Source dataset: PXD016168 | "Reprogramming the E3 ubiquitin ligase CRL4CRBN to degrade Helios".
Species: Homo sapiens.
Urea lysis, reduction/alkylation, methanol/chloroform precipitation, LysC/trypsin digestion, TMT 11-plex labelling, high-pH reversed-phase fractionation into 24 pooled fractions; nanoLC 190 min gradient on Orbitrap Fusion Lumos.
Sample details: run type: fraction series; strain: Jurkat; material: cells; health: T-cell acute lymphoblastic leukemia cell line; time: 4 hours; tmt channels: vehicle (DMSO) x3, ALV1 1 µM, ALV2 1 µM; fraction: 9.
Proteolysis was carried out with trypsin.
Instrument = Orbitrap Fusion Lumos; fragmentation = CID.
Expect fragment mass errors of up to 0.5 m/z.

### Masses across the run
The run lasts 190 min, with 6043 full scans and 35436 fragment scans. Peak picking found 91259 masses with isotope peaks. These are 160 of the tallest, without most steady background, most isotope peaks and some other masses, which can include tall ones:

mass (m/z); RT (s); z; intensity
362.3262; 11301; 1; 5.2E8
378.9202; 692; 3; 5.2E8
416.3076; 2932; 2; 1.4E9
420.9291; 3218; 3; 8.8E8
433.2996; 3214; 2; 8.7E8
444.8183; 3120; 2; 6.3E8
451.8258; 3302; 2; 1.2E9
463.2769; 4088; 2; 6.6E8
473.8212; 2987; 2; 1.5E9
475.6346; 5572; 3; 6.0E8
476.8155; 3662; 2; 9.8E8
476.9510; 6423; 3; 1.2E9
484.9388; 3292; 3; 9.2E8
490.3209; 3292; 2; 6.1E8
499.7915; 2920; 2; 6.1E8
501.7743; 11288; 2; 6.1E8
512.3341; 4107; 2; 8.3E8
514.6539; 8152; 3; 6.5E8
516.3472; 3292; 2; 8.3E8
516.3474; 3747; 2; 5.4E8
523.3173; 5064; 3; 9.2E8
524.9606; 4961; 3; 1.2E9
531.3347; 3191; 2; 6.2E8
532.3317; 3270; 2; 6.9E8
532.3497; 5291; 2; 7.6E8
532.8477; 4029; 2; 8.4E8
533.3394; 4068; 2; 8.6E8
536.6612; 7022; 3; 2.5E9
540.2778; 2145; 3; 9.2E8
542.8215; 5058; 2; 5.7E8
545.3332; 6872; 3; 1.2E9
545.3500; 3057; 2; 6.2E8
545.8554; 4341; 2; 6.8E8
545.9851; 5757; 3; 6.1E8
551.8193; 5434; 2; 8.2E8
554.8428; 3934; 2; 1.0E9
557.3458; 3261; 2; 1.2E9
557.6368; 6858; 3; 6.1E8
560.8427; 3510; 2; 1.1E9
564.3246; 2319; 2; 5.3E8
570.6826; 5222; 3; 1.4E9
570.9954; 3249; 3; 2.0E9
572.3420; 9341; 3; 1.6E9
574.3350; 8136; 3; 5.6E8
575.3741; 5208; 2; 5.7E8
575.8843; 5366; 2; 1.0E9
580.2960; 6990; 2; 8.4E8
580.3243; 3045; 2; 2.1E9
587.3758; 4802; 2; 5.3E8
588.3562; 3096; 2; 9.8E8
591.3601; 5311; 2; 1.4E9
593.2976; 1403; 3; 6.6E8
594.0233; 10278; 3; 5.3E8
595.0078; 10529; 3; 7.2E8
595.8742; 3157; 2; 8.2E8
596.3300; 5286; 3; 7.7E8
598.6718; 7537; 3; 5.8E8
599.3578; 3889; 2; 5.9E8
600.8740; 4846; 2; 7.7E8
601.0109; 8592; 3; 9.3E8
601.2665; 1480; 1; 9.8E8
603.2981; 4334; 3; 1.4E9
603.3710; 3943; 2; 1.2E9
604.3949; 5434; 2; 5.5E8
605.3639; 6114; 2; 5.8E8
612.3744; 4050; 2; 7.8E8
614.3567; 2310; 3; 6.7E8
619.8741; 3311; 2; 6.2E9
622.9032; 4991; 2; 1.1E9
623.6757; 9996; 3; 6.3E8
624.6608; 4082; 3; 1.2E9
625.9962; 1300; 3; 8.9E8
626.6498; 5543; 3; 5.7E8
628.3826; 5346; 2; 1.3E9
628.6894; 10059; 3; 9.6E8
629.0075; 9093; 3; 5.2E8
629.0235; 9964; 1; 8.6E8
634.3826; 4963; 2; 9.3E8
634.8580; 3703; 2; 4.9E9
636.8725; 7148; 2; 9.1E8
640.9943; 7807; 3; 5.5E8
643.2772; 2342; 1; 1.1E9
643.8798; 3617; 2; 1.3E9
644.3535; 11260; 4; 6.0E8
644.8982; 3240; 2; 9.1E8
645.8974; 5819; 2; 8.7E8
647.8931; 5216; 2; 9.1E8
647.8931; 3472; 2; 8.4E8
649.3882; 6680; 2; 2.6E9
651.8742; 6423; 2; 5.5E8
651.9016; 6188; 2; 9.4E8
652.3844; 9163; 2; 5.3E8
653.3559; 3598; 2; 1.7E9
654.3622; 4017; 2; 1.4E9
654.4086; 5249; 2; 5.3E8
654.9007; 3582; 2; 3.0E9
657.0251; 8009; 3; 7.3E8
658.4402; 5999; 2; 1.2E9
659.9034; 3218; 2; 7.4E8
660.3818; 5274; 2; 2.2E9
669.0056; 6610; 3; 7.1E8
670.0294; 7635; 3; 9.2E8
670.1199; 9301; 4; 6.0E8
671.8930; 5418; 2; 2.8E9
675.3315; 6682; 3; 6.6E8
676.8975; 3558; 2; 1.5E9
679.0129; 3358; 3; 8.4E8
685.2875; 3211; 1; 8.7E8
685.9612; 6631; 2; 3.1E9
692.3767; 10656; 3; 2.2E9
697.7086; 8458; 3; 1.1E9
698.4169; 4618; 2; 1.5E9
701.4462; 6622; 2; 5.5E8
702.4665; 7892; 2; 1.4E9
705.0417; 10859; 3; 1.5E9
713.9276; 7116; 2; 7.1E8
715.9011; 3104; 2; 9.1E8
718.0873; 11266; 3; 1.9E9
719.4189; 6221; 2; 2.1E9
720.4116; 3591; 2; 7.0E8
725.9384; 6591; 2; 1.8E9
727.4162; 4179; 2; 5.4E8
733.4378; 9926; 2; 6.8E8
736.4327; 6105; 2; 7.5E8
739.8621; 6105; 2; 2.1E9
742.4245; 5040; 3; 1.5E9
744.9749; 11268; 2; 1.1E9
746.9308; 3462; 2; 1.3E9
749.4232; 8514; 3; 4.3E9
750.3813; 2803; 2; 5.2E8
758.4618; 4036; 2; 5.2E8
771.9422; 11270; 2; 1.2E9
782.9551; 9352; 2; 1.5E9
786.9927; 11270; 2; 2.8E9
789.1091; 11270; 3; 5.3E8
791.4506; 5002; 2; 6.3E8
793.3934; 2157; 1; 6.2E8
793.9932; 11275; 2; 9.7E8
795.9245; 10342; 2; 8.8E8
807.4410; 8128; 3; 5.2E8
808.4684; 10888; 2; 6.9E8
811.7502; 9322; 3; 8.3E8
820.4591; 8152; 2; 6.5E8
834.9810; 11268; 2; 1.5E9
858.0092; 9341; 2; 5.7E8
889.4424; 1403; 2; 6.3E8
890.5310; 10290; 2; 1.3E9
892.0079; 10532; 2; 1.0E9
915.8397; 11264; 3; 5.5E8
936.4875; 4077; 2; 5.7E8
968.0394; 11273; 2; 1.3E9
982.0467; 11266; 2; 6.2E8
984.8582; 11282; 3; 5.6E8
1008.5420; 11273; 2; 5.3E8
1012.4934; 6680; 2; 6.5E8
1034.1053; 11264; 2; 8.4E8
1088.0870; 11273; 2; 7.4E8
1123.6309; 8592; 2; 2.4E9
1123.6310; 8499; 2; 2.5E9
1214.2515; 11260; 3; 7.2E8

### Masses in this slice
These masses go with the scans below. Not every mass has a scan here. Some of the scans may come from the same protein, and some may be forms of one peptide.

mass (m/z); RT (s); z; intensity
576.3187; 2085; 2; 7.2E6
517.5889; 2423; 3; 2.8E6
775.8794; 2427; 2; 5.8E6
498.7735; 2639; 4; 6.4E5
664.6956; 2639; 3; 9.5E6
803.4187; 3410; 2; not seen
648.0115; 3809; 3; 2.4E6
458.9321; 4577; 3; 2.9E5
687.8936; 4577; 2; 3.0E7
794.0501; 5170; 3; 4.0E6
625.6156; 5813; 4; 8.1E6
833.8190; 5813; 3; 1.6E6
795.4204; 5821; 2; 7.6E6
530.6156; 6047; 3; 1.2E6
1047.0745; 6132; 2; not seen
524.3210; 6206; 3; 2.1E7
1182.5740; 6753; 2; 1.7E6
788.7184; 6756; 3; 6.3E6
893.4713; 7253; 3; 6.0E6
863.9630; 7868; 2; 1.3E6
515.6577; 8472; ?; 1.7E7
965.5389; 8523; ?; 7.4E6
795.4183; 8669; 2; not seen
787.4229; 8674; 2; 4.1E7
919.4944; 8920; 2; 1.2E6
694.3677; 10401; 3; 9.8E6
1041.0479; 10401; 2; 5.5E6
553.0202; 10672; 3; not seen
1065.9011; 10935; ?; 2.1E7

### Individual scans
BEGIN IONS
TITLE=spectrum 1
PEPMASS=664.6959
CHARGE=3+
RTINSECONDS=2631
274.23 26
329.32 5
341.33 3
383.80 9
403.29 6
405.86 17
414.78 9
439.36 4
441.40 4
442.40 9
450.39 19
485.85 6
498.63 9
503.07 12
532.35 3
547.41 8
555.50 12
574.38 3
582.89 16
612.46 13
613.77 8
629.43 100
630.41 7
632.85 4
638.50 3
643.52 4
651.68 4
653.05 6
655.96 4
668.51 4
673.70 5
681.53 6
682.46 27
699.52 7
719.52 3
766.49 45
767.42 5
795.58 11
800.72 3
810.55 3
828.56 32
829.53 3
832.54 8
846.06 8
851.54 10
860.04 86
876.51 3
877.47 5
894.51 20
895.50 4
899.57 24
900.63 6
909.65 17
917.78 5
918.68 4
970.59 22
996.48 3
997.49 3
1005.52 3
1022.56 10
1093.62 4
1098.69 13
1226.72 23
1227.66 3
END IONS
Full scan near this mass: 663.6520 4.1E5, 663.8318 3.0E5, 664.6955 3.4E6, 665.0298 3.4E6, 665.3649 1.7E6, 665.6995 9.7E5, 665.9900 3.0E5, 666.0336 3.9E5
Proposed peptide: [+229.1629]-VILGSEAAQQHPEEVR [secure]
Source protein: Dipeptidyl peptidase 3 (DPP3, Q9NY33)
Peak annotations:
y2 274.23
y3 403.29
y4 532.35
y5 629.43
y6 766.49
y6^2 383.80
y7 894.51
y8 1022.56
y9 1093.62
y9^2 547.41
y10^2 582.89
y13^2 719.52
y15^2 832.54
b1 329.32
b2 442.40
b3 555.50
b4 612.46
b5 699.52
b6 828.56
b6^2 414.78
b7 899.57
b7^2 450.39
b8 970.59
b8^2 485.85
b9 1098.69
b10 1226.72
b13^2 795.58
b14^2 860.04
b15^2 909.65
y7-18 876.51
y7-17 877.47
y8-17 1005.52
b5-18 681.53
b6-18 810.55
y5 iso1 630.41
y6 iso1 767.42
b6 iso1 829.53
y7 iso1 895.50
b7 iso1 900.63
b10 iso1 1227.66

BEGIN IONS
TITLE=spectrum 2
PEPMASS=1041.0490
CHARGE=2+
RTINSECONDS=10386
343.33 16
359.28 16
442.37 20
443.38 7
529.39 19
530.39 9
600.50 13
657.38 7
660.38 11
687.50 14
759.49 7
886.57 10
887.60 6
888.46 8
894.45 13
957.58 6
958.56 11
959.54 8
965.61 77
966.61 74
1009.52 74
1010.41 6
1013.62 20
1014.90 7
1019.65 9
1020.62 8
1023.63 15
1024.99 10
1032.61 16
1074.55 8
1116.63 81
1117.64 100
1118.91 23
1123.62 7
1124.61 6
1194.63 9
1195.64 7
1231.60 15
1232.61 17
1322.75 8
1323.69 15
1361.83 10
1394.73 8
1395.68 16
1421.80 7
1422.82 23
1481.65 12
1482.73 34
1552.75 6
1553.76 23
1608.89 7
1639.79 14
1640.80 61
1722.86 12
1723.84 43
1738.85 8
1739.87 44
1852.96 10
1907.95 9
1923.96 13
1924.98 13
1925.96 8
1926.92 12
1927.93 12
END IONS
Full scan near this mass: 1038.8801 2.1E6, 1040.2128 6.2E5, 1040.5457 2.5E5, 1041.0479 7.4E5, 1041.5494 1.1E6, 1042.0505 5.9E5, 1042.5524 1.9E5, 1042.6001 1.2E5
Proposed peptide: [+229.1629]-LVSASYDGTAQVWDALR [secure]
Source protein: Gem-associated protein 5 (GEMIN5, Q8TEQ6)
Peak annotations:
y3 359.28
y5 660.38
y6 759.49
y8 958.56
y10 1116.63
y11 1231.60
y12 1394.73
y13 1481.65
y14 1552.75
y15 1639.79
y16 1738.85
b1 343.33
b2 442.37
b3 529.39
b4 600.50
b5 687.50
b7 965.61
b9 1123.62
b10 1194.63
b11 1322.75
b12 1421.80
b14 1722.86
b2 iso1 443.38
b3 iso1 530.39
y8 iso1 959.54
b9 iso1 1124.61
b10 iso1 1195.64

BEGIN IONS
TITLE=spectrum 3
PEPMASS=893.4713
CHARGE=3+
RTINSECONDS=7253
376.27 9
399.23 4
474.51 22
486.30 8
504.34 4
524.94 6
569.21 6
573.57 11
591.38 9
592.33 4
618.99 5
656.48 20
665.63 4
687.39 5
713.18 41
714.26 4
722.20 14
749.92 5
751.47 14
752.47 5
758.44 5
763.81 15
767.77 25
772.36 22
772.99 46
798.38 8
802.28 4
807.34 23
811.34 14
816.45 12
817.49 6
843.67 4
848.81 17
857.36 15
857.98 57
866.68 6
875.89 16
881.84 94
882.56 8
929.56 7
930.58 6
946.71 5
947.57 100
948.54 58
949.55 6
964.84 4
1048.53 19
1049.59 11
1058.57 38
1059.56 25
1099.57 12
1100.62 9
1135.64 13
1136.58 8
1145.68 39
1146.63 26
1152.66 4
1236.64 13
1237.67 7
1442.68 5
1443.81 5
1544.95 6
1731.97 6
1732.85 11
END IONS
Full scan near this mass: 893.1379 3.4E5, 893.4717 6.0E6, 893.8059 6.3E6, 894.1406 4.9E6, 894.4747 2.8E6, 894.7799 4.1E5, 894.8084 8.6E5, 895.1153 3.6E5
Proposed peptide: [+229.1629]-QDTLELESPSLTSTPVC[+57.0215]SQK[+229.1629] [secure]
Source protein: Myb-related protein B (MYBL2, P10244)
Peak annotations:
y1 376.27
y2 504.34
y3 591.38
y4 751.47
y6 947.57
y6^2 474.51
y7 1048.53
y7^2 524.94
y8 1135.64
y9 1236.64
y9^2 618.99
y12^2 767.77
y13^2 811.34
y14^2 875.89
b4 687.39
b5 816.45
b7 1058.57
b8 1145.68
b8^2 573.57
b10^2 665.63
b11 1442.68
b11^2 722.20
b12^2 772.36
b14 1731.97
b16^2 964.84
y2-18 486.30
y12-18^2 758.44
y14-17 1732.85
b5-18 798.38
b10-18^2 656.48
b11-18^2 713.18
y3 iso1 592.33
y4 iso1 752.47
b5 iso1 817.49
y6 iso1 948.54
y7 iso1 1049.59
b7 iso1 1059.56
y8 iso1 1136.58
b8 iso1 1146.63
y9 iso1 1237.67

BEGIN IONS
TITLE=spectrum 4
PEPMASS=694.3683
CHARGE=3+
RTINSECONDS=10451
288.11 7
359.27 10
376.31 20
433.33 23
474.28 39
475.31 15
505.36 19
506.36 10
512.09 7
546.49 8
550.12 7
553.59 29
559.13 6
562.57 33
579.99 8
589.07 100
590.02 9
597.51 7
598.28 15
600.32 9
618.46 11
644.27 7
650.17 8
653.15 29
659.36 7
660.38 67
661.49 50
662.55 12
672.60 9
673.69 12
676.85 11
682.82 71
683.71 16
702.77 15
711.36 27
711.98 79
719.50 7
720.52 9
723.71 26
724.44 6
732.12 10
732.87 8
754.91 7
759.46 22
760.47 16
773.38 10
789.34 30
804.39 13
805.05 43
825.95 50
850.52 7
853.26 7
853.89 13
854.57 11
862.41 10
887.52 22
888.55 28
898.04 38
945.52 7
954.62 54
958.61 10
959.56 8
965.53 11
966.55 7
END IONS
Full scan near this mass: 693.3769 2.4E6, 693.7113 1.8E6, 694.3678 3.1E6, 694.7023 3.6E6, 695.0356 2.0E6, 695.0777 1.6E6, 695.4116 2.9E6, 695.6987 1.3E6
The same neutral mass as scan 2, at another charge. Shared peaks include that scan's b4, b7, y3, y5, y6 and y8.
Proposed peptide: [+229.1629]-LVSASYDGTAQVWDALR [probable]
Source protein: Gem-associated protein 5 (GEMIN5, Q8TEQ6)
Peak annotations:
y2 288.11
y3 359.27
y4 474.28
y5 660.38
y6 759.46
y7 887.52
y8 958.61
y10^2 559.13
b4 600.32
b6 850.52
b7 965.53
b8^2 512.09
b9^2 562.57
b12^2 711.36
b13^2 804.39
b10-18^2 589.07
b15-18^2 888.55
a5 659.36
y4 iso1 475.31
b7 iso1 966.55

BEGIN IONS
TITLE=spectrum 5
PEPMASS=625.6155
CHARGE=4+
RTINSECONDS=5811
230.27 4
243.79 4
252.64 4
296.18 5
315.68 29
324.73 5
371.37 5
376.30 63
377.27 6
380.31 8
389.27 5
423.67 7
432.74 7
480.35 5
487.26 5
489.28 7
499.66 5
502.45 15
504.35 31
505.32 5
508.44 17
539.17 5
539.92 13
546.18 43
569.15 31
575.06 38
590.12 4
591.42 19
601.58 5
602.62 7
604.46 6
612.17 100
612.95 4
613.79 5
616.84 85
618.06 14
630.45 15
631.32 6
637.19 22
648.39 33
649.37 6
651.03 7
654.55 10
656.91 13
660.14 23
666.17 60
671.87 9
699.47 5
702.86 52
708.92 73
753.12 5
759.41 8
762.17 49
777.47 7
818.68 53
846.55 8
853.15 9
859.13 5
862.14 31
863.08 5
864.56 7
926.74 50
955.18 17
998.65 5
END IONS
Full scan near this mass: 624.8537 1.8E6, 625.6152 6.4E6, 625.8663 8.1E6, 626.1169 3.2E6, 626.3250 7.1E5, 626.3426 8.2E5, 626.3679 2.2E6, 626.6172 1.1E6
Proposed peptide: [+229.1629]-HK[+229.1629]LEVLESQLSEGSQK[+229.1629] [secure]
Source protein: Meiotic nuclear division protein 1 homolog (MND1, Q9BWT6)
Peak annotations:
y1 376.30
y2 504.35
y3 591.42
y4 648.39
y4^2 324.73
y5 777.47
y5^2 389.27
y6 864.56
b7^2 654.55
b9^2 762.17
b9^3 508.44
b10^2 818.68
b10^3 546.18
b11^2 862.14
b11^3 575.06
b12^2 926.74
b13^2 955.18
b13^3 637.19
b14^2 998.65
b14^3 666.17
y4-18 630.45
y5-18 759.41
y6-18 846.55
b11-18^2 853.15
b15^3 or y11-18^2 708.92
y1 iso1 377.27
y2 iso1 505.32
y4-18 iso1 631.32
y4 iso1 649.37

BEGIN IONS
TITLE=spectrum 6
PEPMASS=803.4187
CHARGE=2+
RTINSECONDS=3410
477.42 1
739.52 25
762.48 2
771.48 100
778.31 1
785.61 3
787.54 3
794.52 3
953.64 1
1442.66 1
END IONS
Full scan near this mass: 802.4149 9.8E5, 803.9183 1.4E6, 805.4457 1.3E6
Proposed peptide: [+229.1629]-M[+15.9949]M[+15.9949]EIFSETK[+229.1629] [probable]
Source protein: Meiotic nuclear division protein 1 homolog (MND1, Q9BWT6)
Peak annotations:
y2 477.42
y6 953.64
precursor-18^2 794.52

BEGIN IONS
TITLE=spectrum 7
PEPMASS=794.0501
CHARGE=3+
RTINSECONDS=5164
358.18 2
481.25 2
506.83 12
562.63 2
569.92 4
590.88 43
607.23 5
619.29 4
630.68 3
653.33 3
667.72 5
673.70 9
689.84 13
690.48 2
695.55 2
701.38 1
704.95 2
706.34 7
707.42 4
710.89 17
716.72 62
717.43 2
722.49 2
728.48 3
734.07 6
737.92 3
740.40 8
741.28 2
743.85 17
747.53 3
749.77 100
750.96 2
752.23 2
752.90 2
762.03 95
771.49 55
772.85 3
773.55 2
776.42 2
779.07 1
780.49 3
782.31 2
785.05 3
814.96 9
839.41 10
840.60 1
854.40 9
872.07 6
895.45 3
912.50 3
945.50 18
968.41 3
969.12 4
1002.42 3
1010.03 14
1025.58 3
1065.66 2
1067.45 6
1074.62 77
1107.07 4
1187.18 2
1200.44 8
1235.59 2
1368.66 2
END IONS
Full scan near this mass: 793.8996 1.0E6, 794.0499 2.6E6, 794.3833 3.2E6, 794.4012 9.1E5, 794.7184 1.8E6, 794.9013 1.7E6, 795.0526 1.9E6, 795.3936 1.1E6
Proposed peptide: [+229.1629]-FAPPVDRPAPTYSNM[+15.9949]EEVD [secure]
Source protein: Isoform 3 of Ubiquitin carboxyl-terminal hydrolase 19 (USP19, O94966-3) (or a close relative)
Peak annotations:
y7 839.41
y10 1200.44
y12 1368.66
b7^2 506.83
b9^2 590.88
b11^2 689.84
b12^2 771.49
b13^2 814.96
b14^2 872.07
b15^2 945.50
b16^2 1010.03
b17^2 1074.62
b17-18^2 1065.66
y7 iso1 840.60

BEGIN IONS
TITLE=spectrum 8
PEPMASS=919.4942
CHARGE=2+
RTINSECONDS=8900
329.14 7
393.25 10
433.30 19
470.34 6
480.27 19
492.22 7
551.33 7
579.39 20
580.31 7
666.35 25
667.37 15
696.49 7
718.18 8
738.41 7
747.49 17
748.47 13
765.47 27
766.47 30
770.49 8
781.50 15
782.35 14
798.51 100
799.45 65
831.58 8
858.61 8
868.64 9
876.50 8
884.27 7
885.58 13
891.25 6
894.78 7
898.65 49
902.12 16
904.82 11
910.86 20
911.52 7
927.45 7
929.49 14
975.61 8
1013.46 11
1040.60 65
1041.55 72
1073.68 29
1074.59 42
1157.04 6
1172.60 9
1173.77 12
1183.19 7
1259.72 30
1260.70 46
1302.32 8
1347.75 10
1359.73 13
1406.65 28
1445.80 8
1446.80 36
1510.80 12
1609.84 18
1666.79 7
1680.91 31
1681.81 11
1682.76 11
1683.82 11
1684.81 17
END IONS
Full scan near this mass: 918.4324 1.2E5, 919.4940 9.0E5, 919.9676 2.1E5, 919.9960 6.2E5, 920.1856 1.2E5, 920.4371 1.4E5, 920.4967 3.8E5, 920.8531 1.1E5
Proposed peptide: [+229.1629]-YSVSVFQPPFQPGR [secure]
Source protein: Isoform 3 of Ubiquitin carboxyl-terminal hydrolase 19 (USP19, O94966-3) (or a close relative)
Peak annotations:
y3 329.14
y7 798.51
y9 1073.68
y10 1172.60
y11 1259.72
y13 1445.80
b1 393.25
b2 480.27
b3 579.39
b4 666.35
b5 765.47
b7 1040.60
y7-17 781.50
b5-18 747.49
a3 551.33
precursor-18^2 910.86
b3 iso1 580.31
y7 iso1 799.45

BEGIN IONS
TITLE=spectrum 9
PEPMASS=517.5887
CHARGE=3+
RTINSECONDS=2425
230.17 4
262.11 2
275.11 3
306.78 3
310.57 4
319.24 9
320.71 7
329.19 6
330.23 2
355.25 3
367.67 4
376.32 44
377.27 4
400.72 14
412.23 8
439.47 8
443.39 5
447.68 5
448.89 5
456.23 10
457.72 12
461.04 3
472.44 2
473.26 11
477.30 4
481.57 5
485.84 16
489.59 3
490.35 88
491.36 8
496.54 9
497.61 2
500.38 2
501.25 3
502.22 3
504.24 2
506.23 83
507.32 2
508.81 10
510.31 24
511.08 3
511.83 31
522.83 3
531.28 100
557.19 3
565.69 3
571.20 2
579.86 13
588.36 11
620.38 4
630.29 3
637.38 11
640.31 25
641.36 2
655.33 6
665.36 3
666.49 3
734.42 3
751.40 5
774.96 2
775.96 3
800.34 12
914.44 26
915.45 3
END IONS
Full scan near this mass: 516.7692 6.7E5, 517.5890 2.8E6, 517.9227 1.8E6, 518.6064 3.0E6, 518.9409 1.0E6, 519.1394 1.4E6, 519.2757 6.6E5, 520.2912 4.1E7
Proposed peptide: [+229.1629]-C[+57.0215]SYC[+57.0215]NFNK[+229.1629] [secure]
Source protein: Radical S-adenosyl methionine domain-containing protein 1, mitochondrial (RSAD1, Q9HA92)
Peak annotations:
y1 376.32
y2 490.35
y3 637.38
y3^2 319.24
y4 751.40
y5^2 456.23
b2 477.30
b3 640.31
b4 800.34
b4^2 400.72
b5 914.44
b5^2 457.72
b6^2 531.28
b7^2 588.36
y2-17 473.26
y3-17 620.38
precursor-18^3 511.83
y1 iso1 377.27
y2 iso1 491.36
b3 iso1 641.36
b5 iso1 915.45

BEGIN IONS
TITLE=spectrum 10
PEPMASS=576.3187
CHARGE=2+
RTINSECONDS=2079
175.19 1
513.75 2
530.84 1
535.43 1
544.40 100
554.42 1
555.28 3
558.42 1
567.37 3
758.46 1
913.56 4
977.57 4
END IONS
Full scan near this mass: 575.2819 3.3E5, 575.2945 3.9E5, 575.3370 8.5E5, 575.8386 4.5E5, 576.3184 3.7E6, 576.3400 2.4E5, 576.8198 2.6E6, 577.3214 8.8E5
Proposed peptide: [+229.1629]-M[+15.9949]TLSLADR [uncertain]
Source protein: RNA polymerase-associated protein LEO1 (LEO1, Q8WVC0), if the peptide is right
Peak annotations:
y1 175.19
b7 977.57
y5-17 544.40
precursor-18^2 567.37

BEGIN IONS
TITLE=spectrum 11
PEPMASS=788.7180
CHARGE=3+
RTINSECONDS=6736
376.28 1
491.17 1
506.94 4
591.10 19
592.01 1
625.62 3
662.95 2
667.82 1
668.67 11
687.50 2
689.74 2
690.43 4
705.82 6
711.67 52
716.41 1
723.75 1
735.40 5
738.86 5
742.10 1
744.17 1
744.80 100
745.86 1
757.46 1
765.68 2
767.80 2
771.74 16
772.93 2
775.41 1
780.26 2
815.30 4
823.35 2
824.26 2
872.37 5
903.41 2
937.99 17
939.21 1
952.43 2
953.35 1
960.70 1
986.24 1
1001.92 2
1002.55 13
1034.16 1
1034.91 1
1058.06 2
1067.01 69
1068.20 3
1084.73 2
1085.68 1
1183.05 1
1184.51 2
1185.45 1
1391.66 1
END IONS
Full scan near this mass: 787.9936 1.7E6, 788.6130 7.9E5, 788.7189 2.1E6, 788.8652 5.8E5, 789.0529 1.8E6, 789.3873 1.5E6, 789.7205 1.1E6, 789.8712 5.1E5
Against scan 7, the neutral mass is about 16.00 Da lighter. Shared peaks include that scan's b7^2, b9^2, b11^2, b12^2, b13^2 and b14^2. Moved by the same mass, divided by the ion's charge: that scan's b17^2 to 1067.01, y7 to 823.35.
Proposed peptide: [+229.1629]-FAPPVDRPAPTYSNMEEVD [secure]
Source protein: Isoform 3 of Ubiquitin carboxyl-terminal hydrolase 19 (USP19, O94966-3) (or a close relative)
Peak annotations:
y7 823.35
b7^2 506.94
b9^2 591.10
b11^2 689.74
b12^2 771.74
b13^2 815.30
b14^2 872.37
b17^2 1067.01
y7 iso1 824.26

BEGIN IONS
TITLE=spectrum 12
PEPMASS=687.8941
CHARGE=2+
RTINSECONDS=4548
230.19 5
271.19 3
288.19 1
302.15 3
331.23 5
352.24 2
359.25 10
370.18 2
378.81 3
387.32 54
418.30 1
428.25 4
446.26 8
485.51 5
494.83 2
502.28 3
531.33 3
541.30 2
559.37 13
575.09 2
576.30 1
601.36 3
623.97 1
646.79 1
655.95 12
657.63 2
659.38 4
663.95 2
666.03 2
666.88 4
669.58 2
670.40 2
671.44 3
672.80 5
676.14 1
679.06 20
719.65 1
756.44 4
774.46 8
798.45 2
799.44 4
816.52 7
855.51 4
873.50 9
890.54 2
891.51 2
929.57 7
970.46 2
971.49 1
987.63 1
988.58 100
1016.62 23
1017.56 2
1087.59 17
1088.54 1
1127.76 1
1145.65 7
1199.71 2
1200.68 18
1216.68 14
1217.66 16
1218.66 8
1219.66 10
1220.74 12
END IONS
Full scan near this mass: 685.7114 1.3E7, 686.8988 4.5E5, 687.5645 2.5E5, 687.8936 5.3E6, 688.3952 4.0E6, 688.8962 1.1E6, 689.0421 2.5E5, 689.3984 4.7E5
Proposed peptide: [+229.1629]-ESLQSVDVLR [secure]
Source protein: Dihydroxyacetone phosphate acyltransferase (GNPAT, O15228)
Peak annotations:
y2 288.19
y3 387.32
y4 502.28
y5 601.36
y7 816.52
y8 929.57
y9 1016.62
b1 359.25
b2 446.26
b3 559.37
b5 774.46
b6 873.50
b7 988.58
b8 1087.59
b9 1200.68
y2-17 271.19
y6-17 671.44
y7-17 799.44
b2-18 428.25
b5-18 756.44
b6-18 855.51
a1 331.23
a3 531.33
a4 659.38
precursor-18^2 679.06
y9 iso1 1017.56
b8 iso1 1088.54

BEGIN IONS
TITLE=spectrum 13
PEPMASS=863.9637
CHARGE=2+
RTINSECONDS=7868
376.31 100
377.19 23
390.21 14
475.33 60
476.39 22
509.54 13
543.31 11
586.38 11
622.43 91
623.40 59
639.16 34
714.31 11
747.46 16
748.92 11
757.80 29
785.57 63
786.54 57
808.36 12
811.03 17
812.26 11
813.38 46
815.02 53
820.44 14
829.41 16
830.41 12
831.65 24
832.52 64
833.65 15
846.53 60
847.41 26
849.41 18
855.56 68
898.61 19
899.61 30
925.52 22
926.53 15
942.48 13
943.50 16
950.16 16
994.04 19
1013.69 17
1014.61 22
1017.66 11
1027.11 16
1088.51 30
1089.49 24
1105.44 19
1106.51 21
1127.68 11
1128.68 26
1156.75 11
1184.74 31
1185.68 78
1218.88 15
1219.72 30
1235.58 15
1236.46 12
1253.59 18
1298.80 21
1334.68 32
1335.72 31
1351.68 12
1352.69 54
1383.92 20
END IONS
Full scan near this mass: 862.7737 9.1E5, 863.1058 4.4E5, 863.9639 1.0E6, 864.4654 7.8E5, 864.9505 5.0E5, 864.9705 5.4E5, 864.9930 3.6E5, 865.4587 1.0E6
Proposed peptide: VNTDLGNDLYFVK[+229.1629] [secure]
Source protein: RNA polymerase-associated protein LEO1 (LEO1, Q8WVC0)
Peak annotations:
y1 376.31
y2 475.33
y3 622.43
y4 785.57
y5 898.61
y6 1013.69
y7 1127.68
y8 1184.74
b5 543.31
b7 714.31
b8 829.41
b9 942.48
b10 1105.44
b12 1351.68
b9-17 925.52
b10-17 1088.51
b11-17 1235.58
b12-17 1334.68
y1 iso1 377.19
y2 iso1 476.39
b9-17 iso1 926.53
b10-17 iso1 1089.49
b11-17 iso1 1236.46
b12-17 iso1 1335.72

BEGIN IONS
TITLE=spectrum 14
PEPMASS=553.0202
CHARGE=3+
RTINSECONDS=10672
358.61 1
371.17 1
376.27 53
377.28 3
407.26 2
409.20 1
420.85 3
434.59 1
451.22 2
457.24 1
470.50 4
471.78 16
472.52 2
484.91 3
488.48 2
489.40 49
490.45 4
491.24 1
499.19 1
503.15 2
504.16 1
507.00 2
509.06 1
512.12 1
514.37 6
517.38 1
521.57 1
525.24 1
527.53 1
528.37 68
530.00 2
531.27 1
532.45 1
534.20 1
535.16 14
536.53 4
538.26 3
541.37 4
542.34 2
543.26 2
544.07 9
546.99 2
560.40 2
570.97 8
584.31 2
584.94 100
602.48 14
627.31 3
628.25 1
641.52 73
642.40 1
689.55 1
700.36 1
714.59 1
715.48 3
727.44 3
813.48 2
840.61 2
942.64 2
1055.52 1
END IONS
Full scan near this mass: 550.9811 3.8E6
Proposed peptide: [+229.1629]-HIGYLELLLK[+229.1629] [secure]
Source protein: Kinase D-interacting substrate of 220 kDa (KIDINS220, Q9ULH0)
Peak annotations:
y1 376.27
y2 489.40
y3 602.48
y4 715.48
b5^2 407.26
b6^2 471.78
b7^2 528.37
b8^2 584.94
b9^2 641.52
y6-18^2 470.50
y1 iso1 377.28
y2 iso1 490.45

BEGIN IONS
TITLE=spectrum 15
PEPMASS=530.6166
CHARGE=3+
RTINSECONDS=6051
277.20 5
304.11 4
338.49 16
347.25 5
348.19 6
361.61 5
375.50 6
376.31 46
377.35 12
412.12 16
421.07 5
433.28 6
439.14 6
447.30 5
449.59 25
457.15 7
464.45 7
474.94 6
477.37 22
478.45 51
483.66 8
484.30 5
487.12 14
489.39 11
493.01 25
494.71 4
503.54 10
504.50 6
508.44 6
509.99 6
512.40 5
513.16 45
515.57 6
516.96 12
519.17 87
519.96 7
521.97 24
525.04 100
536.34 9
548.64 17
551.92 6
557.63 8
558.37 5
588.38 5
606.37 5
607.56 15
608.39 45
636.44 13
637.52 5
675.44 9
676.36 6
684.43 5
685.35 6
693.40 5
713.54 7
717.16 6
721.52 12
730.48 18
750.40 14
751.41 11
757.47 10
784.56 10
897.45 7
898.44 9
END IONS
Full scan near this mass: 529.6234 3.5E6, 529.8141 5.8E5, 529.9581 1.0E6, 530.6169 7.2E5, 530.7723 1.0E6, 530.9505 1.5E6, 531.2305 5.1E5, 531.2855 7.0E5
Proposed peptide: [+229.1629]-M[+15.9949]MEIFSETK[+229.1629] [uncertain]; alternatively [+229.1629]-MM[+15.9949]EIFSETK[+229.1629] [outside chance]
The site of the modification is ambiguous.
Source protein: Meiotic nuclear division protein 1 homolog (MND1, Q9BWT6)
Peak annotations, taking the likeliest candidate:
y1 376.31
y3 606.37
y4 693.40
y4^2 347.25
y8^2 607.56
b2 508.44
b4 750.40
b5 897.45
b5^2 449.59
b6^2 493.01
b7^2 557.63
y3-18 588.38
y2 or y6^2 477.37
precursor-18^3 525.04

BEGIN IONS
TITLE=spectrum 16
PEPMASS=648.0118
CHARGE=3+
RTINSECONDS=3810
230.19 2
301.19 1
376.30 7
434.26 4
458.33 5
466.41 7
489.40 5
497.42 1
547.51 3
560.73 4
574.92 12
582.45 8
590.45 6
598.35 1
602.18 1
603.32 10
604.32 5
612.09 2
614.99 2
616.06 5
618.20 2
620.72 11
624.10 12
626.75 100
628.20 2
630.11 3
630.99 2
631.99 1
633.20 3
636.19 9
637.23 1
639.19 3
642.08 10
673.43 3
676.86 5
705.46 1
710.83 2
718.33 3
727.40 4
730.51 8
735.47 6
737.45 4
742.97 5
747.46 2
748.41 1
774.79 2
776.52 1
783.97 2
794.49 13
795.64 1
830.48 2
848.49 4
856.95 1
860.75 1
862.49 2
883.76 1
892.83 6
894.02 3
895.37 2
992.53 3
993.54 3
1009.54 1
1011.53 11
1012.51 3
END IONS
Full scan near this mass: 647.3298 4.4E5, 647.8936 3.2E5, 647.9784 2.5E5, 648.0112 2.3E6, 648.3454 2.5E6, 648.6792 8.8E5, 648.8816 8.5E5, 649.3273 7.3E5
Proposed peptide: [+229.1629]-IDTMGTYHGM[+15.9949]TLK[+229.1629] [secure]
Source protein: Parafibromin (CDC73, Q6P1J9)
Peak annotations:
y1 376.30
y2 489.40
y3 590.45
y4 737.45
y5 794.49
y6^2 466.41
y9^2 626.75
y11^2 742.97
b2 458.33
b6 848.49
b7 1011.53
b8^2 574.92
b9^2 603.32
b10^2 676.86
b11^2 727.40
b12^2 783.97
b11-18^2 718.33
precursor-18^3 642.08
y5 iso1 795.64
b7 iso1 1012.51

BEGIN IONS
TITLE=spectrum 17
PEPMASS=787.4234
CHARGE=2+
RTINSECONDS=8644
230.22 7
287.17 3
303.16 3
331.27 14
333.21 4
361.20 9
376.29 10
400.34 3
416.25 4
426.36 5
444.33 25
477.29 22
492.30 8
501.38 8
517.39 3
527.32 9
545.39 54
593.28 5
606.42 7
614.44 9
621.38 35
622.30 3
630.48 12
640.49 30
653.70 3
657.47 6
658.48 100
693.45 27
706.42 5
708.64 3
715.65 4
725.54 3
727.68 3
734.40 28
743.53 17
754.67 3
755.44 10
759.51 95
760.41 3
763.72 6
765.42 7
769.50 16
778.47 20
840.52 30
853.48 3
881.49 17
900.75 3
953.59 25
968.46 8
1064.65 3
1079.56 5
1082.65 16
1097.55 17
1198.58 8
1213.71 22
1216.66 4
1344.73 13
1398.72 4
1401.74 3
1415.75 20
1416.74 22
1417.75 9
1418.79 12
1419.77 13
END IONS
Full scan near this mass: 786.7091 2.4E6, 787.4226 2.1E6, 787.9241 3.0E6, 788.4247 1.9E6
Proposed peptide: [+229.1629]-MMEIFSETK[+229.1629] [secure]
Source protein: Meiotic nuclear division protein 1 homolog (MND1, Q9BWT6)
Peak annotations:
y1 376.29
y3 606.42
y4 693.45
y5 840.52
y6 953.59
y7 1082.65
y8 1213.71
b1 361.20
b2 492.30
b3 621.38
b4 734.40
b5 881.49
b6 968.46
b7 1097.55
b8 1198.58
y7-18 1064.65
b7-18 1079.56
a1 333.21
a3 593.28
a4 706.42
a5 853.48
y2 or y6^2 477.29
precursor-18^2 778.47
b3 iso1 622.30

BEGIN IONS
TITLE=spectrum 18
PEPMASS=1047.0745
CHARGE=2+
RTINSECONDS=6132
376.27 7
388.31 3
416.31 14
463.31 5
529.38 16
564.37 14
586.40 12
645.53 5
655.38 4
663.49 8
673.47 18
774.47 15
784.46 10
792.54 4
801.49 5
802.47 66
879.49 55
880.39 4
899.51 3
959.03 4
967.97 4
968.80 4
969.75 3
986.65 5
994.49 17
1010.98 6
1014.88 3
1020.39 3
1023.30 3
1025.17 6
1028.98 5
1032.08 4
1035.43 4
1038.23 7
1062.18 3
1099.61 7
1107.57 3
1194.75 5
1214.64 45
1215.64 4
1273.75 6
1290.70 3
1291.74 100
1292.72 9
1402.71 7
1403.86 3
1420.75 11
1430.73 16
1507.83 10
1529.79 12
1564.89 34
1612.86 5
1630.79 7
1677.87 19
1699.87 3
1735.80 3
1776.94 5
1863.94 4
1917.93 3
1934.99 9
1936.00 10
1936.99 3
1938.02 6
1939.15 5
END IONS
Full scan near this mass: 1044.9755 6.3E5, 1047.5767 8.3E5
Proposed peptide: [+229.1629]-SVLGSEPSLDSEVTSK[+229.1629] [secure]
Source protein: Dipeptidyl peptidase 3 (DPP3, Q9NY33)
Peak annotations:
y1 376.27
y2 463.31
y3 564.37
y4 663.49
y5 792.54
y6 879.49
y7 994.49
y8 1107.57
y9 1194.75
y10 1291.74
y11 1420.75
y12 1507.83
y13 1564.89
y14 1677.87
y15 1776.94
b2 416.31
b3 529.38
b4 586.40
b5 673.47
b6 802.47
b7 899.51
b8 986.65
b9 1099.61
b10 1214.64
b12 1430.73
b13 1529.79
b14 1630.79
b5-18 655.38
b6-18 784.46
b14-18 1612.86
b15-18 1699.87
a2 388.31
a6 or y5-18 774.47
precursor-18^2 1038.23
y6 iso1 880.39
b10 iso1 1215.64
y10 iso1 1292.72

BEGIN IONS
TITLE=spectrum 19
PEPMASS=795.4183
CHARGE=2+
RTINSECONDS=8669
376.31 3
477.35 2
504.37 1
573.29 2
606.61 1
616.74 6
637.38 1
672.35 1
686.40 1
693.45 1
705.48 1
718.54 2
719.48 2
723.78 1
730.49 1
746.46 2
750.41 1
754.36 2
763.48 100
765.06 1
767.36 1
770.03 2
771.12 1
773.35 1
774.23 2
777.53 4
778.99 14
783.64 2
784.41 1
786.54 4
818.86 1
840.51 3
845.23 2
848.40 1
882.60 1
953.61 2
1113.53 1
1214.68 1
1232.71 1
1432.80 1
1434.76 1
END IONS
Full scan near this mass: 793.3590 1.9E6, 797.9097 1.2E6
Against scan 17, this peptide measures about 15.99 Da heavier. Recurring here: that scan's y1 and y5. Shifted by that mass: scan 17's b4 to 750.41, b7 to 1113.53.
Proposed peptide: [+229.1629]-M[+15.9949]MEIFSETK[+229.1629] [favoured]; alternatively [+229.1629]-MM[+15.9949]EIFSETK[+229.1629] [outside chance]
The site of the modification is ambiguous.
Source protein: Meiotic nuclear division protein 1 homolog (MND1, Q9BWT6)
Peak annotations, taking the likeliest candidate:
y1 376.31
y2 477.35
y5 840.51
b4 750.41
b7 1113.53
precursor-18^2 786.54

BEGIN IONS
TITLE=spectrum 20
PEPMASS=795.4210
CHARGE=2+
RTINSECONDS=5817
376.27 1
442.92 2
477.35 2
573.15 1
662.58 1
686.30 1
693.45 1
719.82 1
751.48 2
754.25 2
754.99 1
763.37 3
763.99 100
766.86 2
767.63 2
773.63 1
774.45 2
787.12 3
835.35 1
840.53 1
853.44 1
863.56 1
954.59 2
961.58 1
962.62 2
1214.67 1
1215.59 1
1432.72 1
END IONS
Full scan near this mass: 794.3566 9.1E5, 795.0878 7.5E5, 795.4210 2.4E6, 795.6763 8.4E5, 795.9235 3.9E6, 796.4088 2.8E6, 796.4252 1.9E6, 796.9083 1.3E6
Proposed peptide: [+229.1629]-M[+15.9949]MEIFSETK[+229.1629] [uncertain]; alternatively [+229.1629]-MM[+15.9949]EIFSETK[+229.1629] [outside chance]
The site of the modification is ambiguous.
Source protein: Meiotic nuclear division protein 1 homolog (MND1, Q9BWT6)
Peak annotations, taking the likeliest candidate:
y1 376.27
y2 477.35

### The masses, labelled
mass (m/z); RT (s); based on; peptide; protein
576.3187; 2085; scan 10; [+229.1629]-M[+15.9949]TLSLADR (uncertain); LEO1, if the peptide is right
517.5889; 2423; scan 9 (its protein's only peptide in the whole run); [+229.1629]-C[+57.0215]SYC[+57.0215]NFNK[+229.1629]; RSAD1 (rests on one peptide)
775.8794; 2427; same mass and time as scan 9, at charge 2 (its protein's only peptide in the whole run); [+229.1629]-C[+57.0215]SYC[+57.0215]NFNK[+229.1629]; RSAD1 (rests on one peptide)
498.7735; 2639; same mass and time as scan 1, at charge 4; [+229.1629]-VILGSEAAQQHPEEVR; DPP3
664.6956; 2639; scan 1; [+229.1629]-VILGSEAAQQHPEEVR; DPP3
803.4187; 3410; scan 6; [+229.1629]-M[+15.9949]M[+15.9949]EIFSETK[+229.1629]; MND1
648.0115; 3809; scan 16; [+229.1629]-IDTMGTYHGM[+15.9949]TLK[+229.1629]; CDC73
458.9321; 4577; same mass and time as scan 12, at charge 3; [+229.1629]-ESLQSVDVLR; GNPAT
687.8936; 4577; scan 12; [+229.1629]-ESLQSVDVLR; GNPAT
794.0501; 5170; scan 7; [+229.1629]-FAPPVDRPAPTYSNM[+15.9949]EEVD; USP19 (or a close relative)
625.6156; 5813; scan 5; [+229.1629]-HK[+229.1629]LEVLESQLSEGSQK[+229.1629]; MND1
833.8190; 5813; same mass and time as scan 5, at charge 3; [+229.1629]-HK[+229.1629]LEVLESQLSEGSQK[+229.1629]; MND1
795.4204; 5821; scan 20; [+229.1629]-M[+15.9949]MEIFSETK[+229.1629] (site uncertain); MND1
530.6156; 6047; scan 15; [+229.1629]-M[+15.9949]MEIFSETK[+229.1629] (site uncertain); MND1
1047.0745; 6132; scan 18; [+229.1629]-SVLGSEPSLDSEVTSK[+229.1629]; DPP3
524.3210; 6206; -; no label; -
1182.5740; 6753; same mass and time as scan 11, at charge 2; [+229.1629]-FAPPVDRPAPTYSNMEEVD; USP19 (or a close relative)
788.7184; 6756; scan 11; [+229.1629]-FAPPVDRPAPTYSNMEEVD; USP19 (or a close relative)
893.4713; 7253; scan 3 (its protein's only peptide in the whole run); [+229.1629]-QDTLELESPSLTSTPVC[+57.0215]SQK[+229.1629]; MYBL2 (rests on one peptide)
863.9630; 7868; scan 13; VNTDLGNDLYFVK[+229.1629]; LEO1
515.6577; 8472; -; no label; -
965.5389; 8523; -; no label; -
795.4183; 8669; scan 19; [+229.1629]-M[+15.9949]MEIFSETK[+229.1629] (site uncertain); MND1
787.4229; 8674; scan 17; [+229.1629]-MMEIFSETK[+229.1629]; MND1
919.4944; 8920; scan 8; [+229.1629]-YSVSVFQPPFQPGR; USP19 (or a close relative)
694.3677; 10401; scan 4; [+229.1629]-LVSASYDGTAQVWDALR; GEMIN5
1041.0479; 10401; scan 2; [+229.1629]-LVSASYDGTAQVWDALR; GEMIN5
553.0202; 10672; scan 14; [+229.1629]-HIGYLELLLK[+229.1629]; KIDINS220
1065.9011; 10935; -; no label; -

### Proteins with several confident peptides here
- Scans 1 and 18: 2 peptides of Dipeptidyl peptidase 3 (DPP3, Q9NY33). These scans cover residues 126-141 and 218-233 of its 737 residues.
- Scans 5, 6, 15, 17, 19 and 20: 2 peptides of Meiotic nuclear division protein 1 homolog (MND1, Q9BWT6). These scans cover residues 16-24 and 84-99 of its 205 residues.
- Scans 7, 8 and 11: 2 peptides of Isoform 3 of Ubiquitin carboxyl-terminal hydrolase 19 (USP19, O94966-3). These scans cover residues 866-879 and 1263-1281 of its 1281 residues. Each could also come from a close relative.